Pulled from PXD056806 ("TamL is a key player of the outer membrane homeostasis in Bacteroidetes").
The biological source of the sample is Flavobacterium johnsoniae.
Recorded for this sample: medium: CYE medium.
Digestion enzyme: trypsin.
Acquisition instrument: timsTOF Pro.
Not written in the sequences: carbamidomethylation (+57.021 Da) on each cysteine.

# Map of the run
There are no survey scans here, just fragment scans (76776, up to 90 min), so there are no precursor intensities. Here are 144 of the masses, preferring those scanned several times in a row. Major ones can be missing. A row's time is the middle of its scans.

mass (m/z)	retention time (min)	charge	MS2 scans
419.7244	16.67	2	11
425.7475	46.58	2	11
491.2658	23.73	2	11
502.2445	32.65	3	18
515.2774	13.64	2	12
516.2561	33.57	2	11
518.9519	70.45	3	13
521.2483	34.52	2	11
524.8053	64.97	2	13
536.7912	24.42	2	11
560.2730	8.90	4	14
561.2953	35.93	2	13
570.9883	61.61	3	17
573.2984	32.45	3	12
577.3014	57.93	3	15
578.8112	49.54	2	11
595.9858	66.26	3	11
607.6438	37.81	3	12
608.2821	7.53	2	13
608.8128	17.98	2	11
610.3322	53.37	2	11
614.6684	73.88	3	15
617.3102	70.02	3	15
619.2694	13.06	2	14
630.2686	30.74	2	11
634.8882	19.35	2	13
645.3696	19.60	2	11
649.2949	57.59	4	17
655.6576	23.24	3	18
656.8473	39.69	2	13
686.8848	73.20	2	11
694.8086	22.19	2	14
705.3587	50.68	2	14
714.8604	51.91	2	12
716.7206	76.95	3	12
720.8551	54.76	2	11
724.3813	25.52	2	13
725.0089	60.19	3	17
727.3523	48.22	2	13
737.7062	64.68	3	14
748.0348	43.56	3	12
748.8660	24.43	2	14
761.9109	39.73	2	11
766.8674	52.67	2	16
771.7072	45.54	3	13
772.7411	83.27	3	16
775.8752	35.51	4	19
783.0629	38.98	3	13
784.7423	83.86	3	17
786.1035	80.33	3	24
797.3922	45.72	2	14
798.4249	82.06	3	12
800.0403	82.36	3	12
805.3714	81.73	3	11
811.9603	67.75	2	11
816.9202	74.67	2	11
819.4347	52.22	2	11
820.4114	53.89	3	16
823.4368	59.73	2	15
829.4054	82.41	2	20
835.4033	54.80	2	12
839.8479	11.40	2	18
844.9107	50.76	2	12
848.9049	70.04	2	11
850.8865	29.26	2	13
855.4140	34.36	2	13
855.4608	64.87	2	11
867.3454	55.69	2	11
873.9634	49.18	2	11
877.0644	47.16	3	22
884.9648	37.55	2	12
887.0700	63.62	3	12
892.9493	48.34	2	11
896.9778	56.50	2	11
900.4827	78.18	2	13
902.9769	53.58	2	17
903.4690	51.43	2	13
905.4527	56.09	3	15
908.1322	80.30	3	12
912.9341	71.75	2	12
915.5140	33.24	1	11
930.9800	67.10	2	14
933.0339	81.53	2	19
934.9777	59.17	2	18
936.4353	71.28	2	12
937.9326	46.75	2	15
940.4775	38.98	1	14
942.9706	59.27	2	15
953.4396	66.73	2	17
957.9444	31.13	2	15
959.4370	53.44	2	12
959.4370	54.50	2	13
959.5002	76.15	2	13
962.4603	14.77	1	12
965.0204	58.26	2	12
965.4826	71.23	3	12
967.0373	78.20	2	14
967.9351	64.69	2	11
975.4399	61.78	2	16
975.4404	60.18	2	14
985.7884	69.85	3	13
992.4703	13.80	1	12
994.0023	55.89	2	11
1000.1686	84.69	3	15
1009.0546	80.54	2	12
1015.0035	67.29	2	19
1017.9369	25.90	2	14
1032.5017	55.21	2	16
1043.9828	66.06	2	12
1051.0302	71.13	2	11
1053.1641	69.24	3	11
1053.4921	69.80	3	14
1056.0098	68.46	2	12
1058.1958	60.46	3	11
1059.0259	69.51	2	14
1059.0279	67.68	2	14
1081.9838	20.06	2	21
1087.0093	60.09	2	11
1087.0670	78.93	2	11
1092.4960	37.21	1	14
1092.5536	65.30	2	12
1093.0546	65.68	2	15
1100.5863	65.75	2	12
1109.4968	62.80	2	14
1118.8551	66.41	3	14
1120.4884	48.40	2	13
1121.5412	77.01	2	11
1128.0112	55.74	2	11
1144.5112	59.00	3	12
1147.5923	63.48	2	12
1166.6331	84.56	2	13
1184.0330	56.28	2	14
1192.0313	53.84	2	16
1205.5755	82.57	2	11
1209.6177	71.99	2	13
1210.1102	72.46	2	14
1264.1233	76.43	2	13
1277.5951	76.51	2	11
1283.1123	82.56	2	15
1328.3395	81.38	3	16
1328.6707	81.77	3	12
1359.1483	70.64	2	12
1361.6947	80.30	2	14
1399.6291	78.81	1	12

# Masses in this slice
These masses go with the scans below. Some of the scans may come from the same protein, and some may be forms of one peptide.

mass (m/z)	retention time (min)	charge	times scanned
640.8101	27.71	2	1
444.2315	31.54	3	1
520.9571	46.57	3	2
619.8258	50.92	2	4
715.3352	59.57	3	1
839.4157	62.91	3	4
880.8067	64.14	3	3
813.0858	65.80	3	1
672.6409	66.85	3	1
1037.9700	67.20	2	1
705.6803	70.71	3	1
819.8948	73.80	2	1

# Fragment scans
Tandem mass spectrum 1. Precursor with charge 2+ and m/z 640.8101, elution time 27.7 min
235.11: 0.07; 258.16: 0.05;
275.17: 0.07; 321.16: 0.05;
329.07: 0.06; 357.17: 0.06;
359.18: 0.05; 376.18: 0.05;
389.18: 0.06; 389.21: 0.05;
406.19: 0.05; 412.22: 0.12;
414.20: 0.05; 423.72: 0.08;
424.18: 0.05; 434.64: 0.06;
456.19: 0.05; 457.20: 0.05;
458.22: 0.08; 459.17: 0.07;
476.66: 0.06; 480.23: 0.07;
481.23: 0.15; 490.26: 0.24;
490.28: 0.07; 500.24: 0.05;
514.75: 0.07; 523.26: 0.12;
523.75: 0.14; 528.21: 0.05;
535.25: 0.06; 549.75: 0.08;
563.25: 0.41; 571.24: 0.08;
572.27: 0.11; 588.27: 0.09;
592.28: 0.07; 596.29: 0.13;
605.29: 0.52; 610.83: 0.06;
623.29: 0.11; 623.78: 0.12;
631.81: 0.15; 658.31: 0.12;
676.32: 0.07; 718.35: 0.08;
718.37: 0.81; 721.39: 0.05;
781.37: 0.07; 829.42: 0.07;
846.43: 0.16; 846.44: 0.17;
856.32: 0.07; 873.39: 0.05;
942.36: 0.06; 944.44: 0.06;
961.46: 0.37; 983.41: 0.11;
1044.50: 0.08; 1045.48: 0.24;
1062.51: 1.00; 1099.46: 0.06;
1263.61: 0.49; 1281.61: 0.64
Assignments:
275.17	y_2
389.21	y_3
423.72	y_7^2+
458.22	int(TDQI)
481.23	y_8^2+
490.26	y_4
563.25	b_5
588.27	y_5-NH3
596.29	y_10-H2O^2+
605.29	y_5
631.81	p-H2O^2+
658.31	b_6-H2O
676.32	b_6
718.37	y_6
846.43	y_7
944.44	y_8-NH3
961.46	y_8
1044.50	y_9-H2O
1045.48	y_9-NH3
1062.51	y_9
Interpretation: AFTDQIDTNQK
Confidence: 99%
Source protein: TonB-dependent receptor, plug (Fjoh_0150, A5FNN2)

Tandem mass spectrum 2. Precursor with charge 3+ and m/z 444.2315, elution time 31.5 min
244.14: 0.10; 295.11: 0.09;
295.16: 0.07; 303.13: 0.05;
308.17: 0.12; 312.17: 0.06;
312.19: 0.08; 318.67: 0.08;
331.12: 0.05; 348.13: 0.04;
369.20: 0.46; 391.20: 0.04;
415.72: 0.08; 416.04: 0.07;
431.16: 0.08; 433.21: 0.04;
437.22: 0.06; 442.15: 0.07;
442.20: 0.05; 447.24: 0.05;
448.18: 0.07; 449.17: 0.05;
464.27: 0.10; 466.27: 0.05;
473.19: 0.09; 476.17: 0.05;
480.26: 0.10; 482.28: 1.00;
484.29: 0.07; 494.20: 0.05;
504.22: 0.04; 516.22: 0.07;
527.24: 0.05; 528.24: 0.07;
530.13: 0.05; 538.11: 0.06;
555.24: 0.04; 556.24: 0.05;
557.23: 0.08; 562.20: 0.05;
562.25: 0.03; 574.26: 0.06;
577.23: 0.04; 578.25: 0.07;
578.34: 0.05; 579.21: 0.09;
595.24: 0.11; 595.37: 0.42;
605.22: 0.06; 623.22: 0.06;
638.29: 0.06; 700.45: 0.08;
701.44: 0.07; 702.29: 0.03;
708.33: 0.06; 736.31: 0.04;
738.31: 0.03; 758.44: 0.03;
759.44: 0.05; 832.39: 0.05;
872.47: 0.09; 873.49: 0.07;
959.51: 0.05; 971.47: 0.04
Assignments:
308.17	int(IGH)
312.17	y_2
331.12	int(ESN)
369.20	y_3
464.27	y_4-H2O
480.26	y_8^2+
482.28	y_4
555.24	b_5-H2O
578.34	y_5-NH3
595.37	y_5
736.31	b_6
758.44	y_6
872.47	y_7
959.51	y_8
Interpretation: IEESNYIIGHR
Confidence: 99%
Source protein: Hypothetical lipoprotein (Fjoh_1435, A5FK08)

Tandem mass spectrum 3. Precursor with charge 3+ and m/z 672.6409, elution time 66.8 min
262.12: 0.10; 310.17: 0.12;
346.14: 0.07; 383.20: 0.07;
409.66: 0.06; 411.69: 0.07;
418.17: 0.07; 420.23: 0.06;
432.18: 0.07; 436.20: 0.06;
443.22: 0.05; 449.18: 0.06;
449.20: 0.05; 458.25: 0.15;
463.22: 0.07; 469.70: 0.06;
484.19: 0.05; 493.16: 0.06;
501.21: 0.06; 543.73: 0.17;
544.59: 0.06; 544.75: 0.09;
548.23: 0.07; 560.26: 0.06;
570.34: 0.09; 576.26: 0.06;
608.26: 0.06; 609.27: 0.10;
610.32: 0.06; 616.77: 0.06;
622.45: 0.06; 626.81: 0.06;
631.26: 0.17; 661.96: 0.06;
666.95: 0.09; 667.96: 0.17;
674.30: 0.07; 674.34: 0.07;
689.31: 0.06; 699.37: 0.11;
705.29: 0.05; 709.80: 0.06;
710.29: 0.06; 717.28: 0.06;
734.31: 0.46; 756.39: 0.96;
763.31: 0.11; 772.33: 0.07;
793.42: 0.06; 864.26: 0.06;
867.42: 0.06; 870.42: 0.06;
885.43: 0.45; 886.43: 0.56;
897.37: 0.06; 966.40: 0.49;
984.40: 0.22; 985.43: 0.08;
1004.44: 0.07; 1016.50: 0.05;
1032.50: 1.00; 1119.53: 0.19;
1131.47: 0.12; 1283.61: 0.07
Assignments:
262.12	b_2
310.17	y_2
443.22	y_7^2+
449.20	b_7^2+
484.19	b_8-NH3^2+
560.26	y_9^2+
570.34	y_4
666.95	p-NH3^3+
699.37	y_5
717.28	b_6-NH3
734.31	b_6
756.39	y_6
867.42	y_7-H2O
885.43	y_7
897.37	b_7
966.40	b_8-H2O
984.40	b_8
1032.50	y_8
1119.53	y_9
1131.47	b_9
Interpretation: NFKDNDYSFEGELFYK
Confidence: 99%
Source protein: TonB-dependent receptor, plug (Fjoh_0150, A5FNN2)

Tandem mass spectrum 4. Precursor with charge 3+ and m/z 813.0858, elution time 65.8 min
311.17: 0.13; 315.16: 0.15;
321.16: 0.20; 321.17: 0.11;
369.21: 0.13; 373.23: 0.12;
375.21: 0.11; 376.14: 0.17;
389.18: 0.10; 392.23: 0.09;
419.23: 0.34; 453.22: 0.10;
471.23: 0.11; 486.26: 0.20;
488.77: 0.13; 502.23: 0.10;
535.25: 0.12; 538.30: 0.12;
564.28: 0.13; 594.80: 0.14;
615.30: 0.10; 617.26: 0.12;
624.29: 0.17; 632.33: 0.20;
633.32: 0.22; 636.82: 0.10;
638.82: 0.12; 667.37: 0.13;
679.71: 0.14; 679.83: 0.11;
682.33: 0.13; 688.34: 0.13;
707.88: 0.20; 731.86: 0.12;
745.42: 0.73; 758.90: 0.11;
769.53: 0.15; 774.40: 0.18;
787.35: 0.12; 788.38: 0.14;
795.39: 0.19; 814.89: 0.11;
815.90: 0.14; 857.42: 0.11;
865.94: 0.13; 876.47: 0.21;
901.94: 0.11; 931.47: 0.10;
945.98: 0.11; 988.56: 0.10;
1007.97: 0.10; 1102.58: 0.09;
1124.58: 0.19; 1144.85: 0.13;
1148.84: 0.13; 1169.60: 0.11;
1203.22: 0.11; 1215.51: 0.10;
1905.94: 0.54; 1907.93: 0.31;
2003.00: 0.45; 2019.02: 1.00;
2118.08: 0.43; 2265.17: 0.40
Assignments:
419.23	b_4
486.26	y_5-H2O
615.30	y_6-NH3
632.33	y_6
679.83	b_13-NH3^2+
688.34	b_13^2+
731.86	b_14^2+
745.42	y_7
876.47	y_8
1124.58	y_21-NH3^2+
1905.94	y_18
2019.02	y_19
2118.08	y_20
2265.17	y_21
Interpretation: TAFVLSNIDDKNGSVMLQNTAAK
Confidence: 90%
Source protein: UDP-N-acetylmuramoyl-L-alanyl-D-glutamate--2,6-diaminopimelate ligase (murE, A0A1M5FUH5)

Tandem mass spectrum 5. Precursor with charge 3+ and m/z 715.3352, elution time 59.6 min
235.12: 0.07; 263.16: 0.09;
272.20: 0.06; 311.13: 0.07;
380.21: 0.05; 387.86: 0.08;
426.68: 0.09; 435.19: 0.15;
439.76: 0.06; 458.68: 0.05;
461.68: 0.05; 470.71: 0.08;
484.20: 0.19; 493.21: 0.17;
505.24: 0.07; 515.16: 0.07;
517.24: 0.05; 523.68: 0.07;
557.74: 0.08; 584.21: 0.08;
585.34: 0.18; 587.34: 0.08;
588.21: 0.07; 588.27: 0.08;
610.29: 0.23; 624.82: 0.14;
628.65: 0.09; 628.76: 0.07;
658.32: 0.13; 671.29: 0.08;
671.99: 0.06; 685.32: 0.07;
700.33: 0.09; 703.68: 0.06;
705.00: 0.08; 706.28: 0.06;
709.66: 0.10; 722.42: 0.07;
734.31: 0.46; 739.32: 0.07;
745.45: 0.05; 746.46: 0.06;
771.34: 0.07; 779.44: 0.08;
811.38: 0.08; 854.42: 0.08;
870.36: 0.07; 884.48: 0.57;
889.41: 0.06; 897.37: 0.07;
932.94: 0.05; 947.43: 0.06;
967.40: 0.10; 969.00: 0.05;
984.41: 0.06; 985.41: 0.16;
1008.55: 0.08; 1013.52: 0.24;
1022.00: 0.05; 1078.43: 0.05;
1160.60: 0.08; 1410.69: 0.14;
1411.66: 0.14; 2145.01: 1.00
Relative to scan 3, this peptide measures about 128.08 Da heavier. Shared peaks include that scan's b_6, b_7 and b_8. Moved by the same mass: that scan's y_6 to 884.48 (y_7 here), y_7 to 1013.52 (y_8 here), y_8 to 1160.60 (y_9 here).
Assignments:
484.20	b_8-NH3^2+
505.24	b_4
585.34	y_4
709.66	p-NH3^3+
734.31	b_6
771.34	b_13-H2O^2+
811.38	y_13-H2O^2+
884.48	y_7
897.37	b_7
932.94	y_15-H2O^2+
984.41	b_8
1013.52	y_8
1160.60	y_9
1410.69	y_11
Interpretation: NFKDNDYSFEGELFYKK
Confidence: 90%
Source protein: TonB-dependent receptor, plug (Fjoh_0150, A5FNN2)

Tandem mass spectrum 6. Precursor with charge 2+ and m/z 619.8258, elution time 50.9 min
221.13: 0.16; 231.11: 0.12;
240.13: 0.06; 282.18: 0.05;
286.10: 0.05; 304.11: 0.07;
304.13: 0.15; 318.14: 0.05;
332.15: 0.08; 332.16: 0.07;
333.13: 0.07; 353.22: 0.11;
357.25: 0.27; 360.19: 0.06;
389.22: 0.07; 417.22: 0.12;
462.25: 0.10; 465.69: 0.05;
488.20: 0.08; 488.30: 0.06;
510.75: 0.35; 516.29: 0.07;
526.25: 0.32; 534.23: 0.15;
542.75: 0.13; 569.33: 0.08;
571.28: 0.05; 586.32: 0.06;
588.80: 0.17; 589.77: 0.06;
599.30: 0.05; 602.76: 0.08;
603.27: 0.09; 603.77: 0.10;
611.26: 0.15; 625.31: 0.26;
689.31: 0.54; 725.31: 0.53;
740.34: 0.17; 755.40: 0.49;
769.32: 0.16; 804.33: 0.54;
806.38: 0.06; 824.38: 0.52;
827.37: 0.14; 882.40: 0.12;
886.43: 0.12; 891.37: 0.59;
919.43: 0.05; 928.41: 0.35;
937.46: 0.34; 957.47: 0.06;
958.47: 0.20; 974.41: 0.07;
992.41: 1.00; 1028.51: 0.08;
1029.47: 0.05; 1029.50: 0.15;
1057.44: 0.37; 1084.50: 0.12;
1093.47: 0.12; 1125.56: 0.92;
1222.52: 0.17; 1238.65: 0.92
Assignments:
282.18	b_3
353.22	b_4
357.25	y_3
569.33	y_5
755.40	y_7
882.40	b_9
886.43	y_8
957.47	y_9
1028.51	y_10
1125.56	y_11
1238.65	p
Interpretation: IPAAMGEPDPLK
Confidence: 99%
Source protein: TonB-dependent receptor, plug (Fjoh_0150, A5FNN2)
Likely also present: FTTSDYGM[Oxidation]FR/2 at m/z 620.77, with y_4 526.25, y_5 689.31, y_6 804.33, y_7 891.37, y_8 992.41, y_9 1093.47

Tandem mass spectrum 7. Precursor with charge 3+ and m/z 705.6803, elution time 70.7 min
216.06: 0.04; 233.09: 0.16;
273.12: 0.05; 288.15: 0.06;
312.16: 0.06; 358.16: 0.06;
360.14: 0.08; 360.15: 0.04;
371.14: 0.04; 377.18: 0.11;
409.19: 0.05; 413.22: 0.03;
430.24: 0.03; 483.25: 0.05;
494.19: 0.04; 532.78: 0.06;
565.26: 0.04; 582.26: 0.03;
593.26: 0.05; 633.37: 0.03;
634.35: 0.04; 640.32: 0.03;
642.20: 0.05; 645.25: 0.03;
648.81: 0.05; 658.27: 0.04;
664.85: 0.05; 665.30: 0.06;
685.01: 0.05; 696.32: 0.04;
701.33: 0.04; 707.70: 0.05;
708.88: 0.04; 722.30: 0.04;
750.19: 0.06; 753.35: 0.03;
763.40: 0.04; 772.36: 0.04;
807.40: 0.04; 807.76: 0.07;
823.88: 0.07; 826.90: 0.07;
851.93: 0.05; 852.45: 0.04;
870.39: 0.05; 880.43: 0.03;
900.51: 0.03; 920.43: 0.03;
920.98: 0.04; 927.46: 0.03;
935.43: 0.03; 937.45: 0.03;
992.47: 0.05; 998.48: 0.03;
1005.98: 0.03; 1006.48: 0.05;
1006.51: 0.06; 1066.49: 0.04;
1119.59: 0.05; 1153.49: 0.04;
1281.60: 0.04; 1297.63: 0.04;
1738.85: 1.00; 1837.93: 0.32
Assignments:
360.15	b_3-NH3
377.18	b_3
483.25	y_7^2+
565.26	a_5
593.26	b_5
648.81	y_10^2+
920.43	b_15^2+
992.47	y_16-NH3^2+
1738.85	y_14
1837.93	y_15
Interpretation: NYVSEILTDDYRLEQEK
Confidence: 90%
Source protein: DNA-binding transcriptional regulator, AcrR family (SAMN05444388_10345, A0A1M5KEN5)

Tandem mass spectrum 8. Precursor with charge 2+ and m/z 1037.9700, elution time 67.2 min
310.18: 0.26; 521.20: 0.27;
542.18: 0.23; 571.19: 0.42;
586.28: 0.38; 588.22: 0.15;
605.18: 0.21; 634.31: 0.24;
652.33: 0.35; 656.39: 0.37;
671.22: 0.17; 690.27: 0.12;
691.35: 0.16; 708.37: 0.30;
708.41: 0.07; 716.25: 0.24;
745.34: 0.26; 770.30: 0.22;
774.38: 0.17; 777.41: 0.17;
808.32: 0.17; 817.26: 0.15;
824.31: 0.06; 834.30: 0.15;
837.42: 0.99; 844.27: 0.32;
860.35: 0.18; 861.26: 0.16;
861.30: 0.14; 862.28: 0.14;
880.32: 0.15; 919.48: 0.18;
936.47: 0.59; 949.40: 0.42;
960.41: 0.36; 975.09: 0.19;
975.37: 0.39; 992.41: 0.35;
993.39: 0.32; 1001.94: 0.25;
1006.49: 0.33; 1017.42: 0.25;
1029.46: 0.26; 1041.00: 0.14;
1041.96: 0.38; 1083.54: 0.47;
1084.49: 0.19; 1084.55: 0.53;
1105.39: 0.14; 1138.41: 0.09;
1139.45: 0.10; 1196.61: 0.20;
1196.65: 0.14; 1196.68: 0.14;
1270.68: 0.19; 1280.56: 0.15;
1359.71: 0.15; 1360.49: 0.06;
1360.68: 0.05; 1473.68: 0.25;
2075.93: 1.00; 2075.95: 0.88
Assignments:
310.18	y_2
521.20	int(NNEY)
691.35	y_6-NH3
708.37	y_6
716.25	b_6
837.42	y_7
861.30	b_7-H2O
862.28	b_7-NH3
936.47	y_8
975.37	b_8-NH3
992.41	b_8
1029.46	p-NH3^2+
1083.54	y_9
1084.55	y_9 M+1
1139.45	b_9
1196.65	y_10
1359.71	y_11
Interpretation: DDQNNEYLFVENNGIYK
Confidence: 90%
Source protein: Hypothetical lipoprotein (Fjoh_1435, A5FK08)

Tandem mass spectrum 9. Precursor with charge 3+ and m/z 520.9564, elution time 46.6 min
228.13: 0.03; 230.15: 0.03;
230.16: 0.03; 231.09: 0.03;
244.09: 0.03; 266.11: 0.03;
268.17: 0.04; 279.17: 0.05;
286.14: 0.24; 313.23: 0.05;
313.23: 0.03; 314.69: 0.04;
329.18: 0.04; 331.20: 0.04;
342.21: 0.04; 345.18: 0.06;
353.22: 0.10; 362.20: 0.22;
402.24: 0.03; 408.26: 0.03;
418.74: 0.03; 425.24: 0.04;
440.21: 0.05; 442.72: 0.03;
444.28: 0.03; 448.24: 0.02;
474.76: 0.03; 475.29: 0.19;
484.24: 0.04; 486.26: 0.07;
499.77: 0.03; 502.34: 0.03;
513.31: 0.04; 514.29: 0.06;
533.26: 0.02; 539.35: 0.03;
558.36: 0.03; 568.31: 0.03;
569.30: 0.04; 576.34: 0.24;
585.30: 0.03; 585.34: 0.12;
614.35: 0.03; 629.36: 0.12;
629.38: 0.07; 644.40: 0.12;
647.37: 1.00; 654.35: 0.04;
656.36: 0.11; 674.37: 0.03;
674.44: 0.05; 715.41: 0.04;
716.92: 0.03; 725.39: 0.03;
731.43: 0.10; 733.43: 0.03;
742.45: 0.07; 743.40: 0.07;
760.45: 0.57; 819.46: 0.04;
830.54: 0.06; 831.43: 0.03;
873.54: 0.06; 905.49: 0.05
Assignments:
331.20	y_3
444.28	y_4
486.26	b_4
539.35	y_5-H2O
568.31	b_5-NH3
585.34	b_5
644.40	y_6
656.36	b_6
715.41	a_7
725.39	b_7-H2O
731.43	y_7
743.40	b_7
905.49	y_9
Interpretation: TLRDVASSSSILSPK
Confidence: 99%
Source protein: Hypothetical lipoprotein (Fjoh_1435, A5FK08)

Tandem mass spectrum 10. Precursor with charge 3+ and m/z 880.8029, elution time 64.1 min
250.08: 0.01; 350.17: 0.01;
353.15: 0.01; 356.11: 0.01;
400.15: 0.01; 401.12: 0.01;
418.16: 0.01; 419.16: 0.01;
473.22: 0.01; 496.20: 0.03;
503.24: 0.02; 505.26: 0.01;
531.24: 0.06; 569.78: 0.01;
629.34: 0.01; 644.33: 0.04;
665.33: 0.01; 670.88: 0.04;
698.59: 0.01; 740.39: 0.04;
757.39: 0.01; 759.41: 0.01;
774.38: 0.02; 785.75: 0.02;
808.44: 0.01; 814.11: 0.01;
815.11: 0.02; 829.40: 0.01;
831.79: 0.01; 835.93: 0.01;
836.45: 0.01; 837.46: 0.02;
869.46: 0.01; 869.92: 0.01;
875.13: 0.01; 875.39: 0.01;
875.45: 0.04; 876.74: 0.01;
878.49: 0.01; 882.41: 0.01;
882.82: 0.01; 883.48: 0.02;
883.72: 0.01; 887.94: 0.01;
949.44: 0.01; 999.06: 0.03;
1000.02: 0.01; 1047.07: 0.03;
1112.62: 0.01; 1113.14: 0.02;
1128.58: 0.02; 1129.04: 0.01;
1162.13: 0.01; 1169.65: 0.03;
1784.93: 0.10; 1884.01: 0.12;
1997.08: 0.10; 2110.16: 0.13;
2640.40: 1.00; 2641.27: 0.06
Assignments:
400.15	b_4-H2O
401.12	b_4-NH3
418.16	b_4
503.24	a_5
531.24	b_5
644.33	b_6
670.88	y_11^2+
740.39	b_7-NH3
757.39	b_7
835.93	y_14^2+
875.13	p-NH3^3+
1047.07	y_18-NH3^2+
1128.58	b_20^2+
1169.65	y_20^2+
1784.93	y_15
1884.01	y_16
1997.08	y_17
2110.16	y_18
2640.40	p
Interpretation: NSTDIILVNTNDKTEDRVNLPIR
Confidence: 90%
Source protein: Hypothetical lipoprotein (Fjoh_1435, A5FK08)

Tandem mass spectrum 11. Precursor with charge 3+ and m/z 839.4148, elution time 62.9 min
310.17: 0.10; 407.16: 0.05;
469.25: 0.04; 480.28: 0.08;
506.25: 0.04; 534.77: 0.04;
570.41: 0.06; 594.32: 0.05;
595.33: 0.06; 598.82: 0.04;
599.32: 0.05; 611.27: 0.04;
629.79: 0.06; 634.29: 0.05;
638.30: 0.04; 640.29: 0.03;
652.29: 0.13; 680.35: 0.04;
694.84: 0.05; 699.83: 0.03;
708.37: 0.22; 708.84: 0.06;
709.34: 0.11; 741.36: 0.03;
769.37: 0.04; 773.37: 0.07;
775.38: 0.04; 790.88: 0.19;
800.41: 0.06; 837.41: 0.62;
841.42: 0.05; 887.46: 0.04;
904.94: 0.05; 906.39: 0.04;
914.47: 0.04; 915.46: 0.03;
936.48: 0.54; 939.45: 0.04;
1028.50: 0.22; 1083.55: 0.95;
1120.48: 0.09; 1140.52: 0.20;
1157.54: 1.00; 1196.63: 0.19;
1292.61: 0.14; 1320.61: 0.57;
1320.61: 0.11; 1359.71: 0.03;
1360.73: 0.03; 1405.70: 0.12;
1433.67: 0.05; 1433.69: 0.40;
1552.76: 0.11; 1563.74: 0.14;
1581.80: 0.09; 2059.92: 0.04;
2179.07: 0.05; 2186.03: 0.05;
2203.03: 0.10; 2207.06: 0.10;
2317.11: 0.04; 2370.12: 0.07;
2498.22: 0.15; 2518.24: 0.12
Compared with scan 8, this peptide measures about 441.30 Da heavier. Recurring here: scan 8's y_2, y_6, y_7, y_8, y_9, y_10 and y_11. Moved by the same mass: scan 8's b_6 to 1157.54 (b_10 here), b_8 to 1433.69 (b_12 here).
Assignments:
310.17	y_2
407.16	int(NEY)
480.28	y_4
594.32	y_5
598.82	y_10^2+
599.32	y_10^2+ M+1
652.29	b_11-NH3^2+
680.35	y_11^2+
708.37	y_6
708.84	b_12-NH3^2+
790.88	b_13^2+
800.41	b_7
837.41	y_7
904.94	b_15^2+
936.48	y_8
1028.50	b_9
1083.55	y_9
1140.52	b_10-NH3
1157.54	b_10
1196.63	y_10
1292.61	a_11
1320.61	b_11
1359.71	y_11
1405.70	a_12
1433.69	b_12
1563.74	b_13-NH3
2179.07	a_19
2203.03	y_18
2207.06	b_19
2370.12	b_20
Interpretation: VTIKDDQNNEYLFVENNGIYK
Confidence: 99%
Source protein: Hypothetical lipoprotein (Fjoh_1435, A5FK08)

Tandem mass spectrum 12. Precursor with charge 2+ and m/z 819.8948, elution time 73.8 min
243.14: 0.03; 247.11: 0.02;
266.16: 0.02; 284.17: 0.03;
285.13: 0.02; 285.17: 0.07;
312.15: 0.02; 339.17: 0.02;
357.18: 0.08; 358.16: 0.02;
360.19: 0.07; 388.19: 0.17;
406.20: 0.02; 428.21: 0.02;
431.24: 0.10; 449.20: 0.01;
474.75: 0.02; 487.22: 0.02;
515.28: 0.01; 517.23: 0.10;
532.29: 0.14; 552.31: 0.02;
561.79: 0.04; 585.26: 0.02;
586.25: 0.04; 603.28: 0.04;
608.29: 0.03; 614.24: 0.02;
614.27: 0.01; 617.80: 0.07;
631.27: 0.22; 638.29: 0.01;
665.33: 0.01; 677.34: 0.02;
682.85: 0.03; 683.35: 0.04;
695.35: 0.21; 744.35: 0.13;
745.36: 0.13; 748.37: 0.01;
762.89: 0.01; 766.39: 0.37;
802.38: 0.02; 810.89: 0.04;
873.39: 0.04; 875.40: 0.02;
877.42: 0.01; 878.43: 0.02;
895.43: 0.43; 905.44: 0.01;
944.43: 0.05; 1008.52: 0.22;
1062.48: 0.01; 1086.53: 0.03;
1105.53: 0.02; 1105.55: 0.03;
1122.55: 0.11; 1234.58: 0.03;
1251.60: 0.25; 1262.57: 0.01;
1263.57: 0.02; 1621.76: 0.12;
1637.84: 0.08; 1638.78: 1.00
Assignments:
247.11	a_2
266.16	y_2-H2O
284.17	y_2
285.13	int(FH)
339.17	int(IEN-H2O)
357.18	int(IEN)
360.19	a_3
388.19	b_3
428.21	int(NLEA)
431.24	y_3
517.23	b_4
532.29	y_4
561.79	y_9^2+
603.28	a_5
614.24	b_5-NH3
617.80	y_10-NH3^2+
631.27	b_5
677.34	y_5-H2O
682.85	y_11^2+
683.35	y_11^2+ M+1
695.35	y_5
744.35	b_6
748.37	y_6-H2O
766.39	y_6
810.89	p-H2O^2+
873.39	b_7
877.42	y_7-H2O
895.43	y_7
944.43	b_8
1008.52	y_8
1105.53	y_9-NH3
1122.55	y_9
1234.58	y_10-NH3
1251.60	y_10
1638.78	p
Interpretation: [Gln->pyro-Glu]-QYIENLEAYTFHK
Confidence: 99%
Source protein: Hypothetical lipoprotein (Fjoh_1435, A5FK08)

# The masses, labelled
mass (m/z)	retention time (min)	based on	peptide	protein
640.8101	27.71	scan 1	AFTDQIDTNQK	TonB-dependent receptor, plug (A5FNN2)
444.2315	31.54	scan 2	IEESNYIIGHR	Hypothetical lipoprotein (A5FK08)
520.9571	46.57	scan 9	TLRDVASSSSILSPK	Hypothetical lipoprotein (A5FK08)
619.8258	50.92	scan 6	IPAAMGEPDPLK	TonB-dependent receptor, plug (A5FNN2)
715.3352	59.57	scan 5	NFKDNDYSFEGELFYKK	TonB-dependent receptor, plug (A5FNN2)
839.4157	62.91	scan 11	VTIKDDQNNEYLFVENNGIYK	Hypothetical lipoprotein (A5FK08)
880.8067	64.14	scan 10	NSTDIILVNTNDKTEDRVNLPIR	Hypothetical lipoprotein (A5FK08)
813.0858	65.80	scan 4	TAFVLSNIDDKNGSVMLQNTAAK	murE
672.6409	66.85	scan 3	NFKDNDYSFEGELFYK	TonB-dependent receptor, plug (A5FNN2)
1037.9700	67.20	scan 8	DDQNNEYLFVENNGIYK	Hypothetical lipoprotein (A5FK08)
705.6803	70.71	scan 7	NYVSEILTDDYRLEQEK	DNA-binding transcriptional regulator, AcrR family (A0A1M5KEN5)
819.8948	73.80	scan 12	[Gln->pyro-Glu]-QYIENLEAYTFHK	Hypothetical lipoprotein (A5FK08)

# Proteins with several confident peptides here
- Scans 1, 3, 5 and 6: 4 peptides of TonB-dependent receptor, plug (Fjoh_0150, A5FNN2). These scans cover residues 47-57, 219-230 and 647-663 of its 872 residues.
- Scans 2, 8, 9, 10, 11 and 12: 6 peptides of Hypothetical lipoprotein (Fjoh_1435, A5FK08). These scans cover residues 73-93, 209-231, 233-243 and 250-277 of its 391 residues.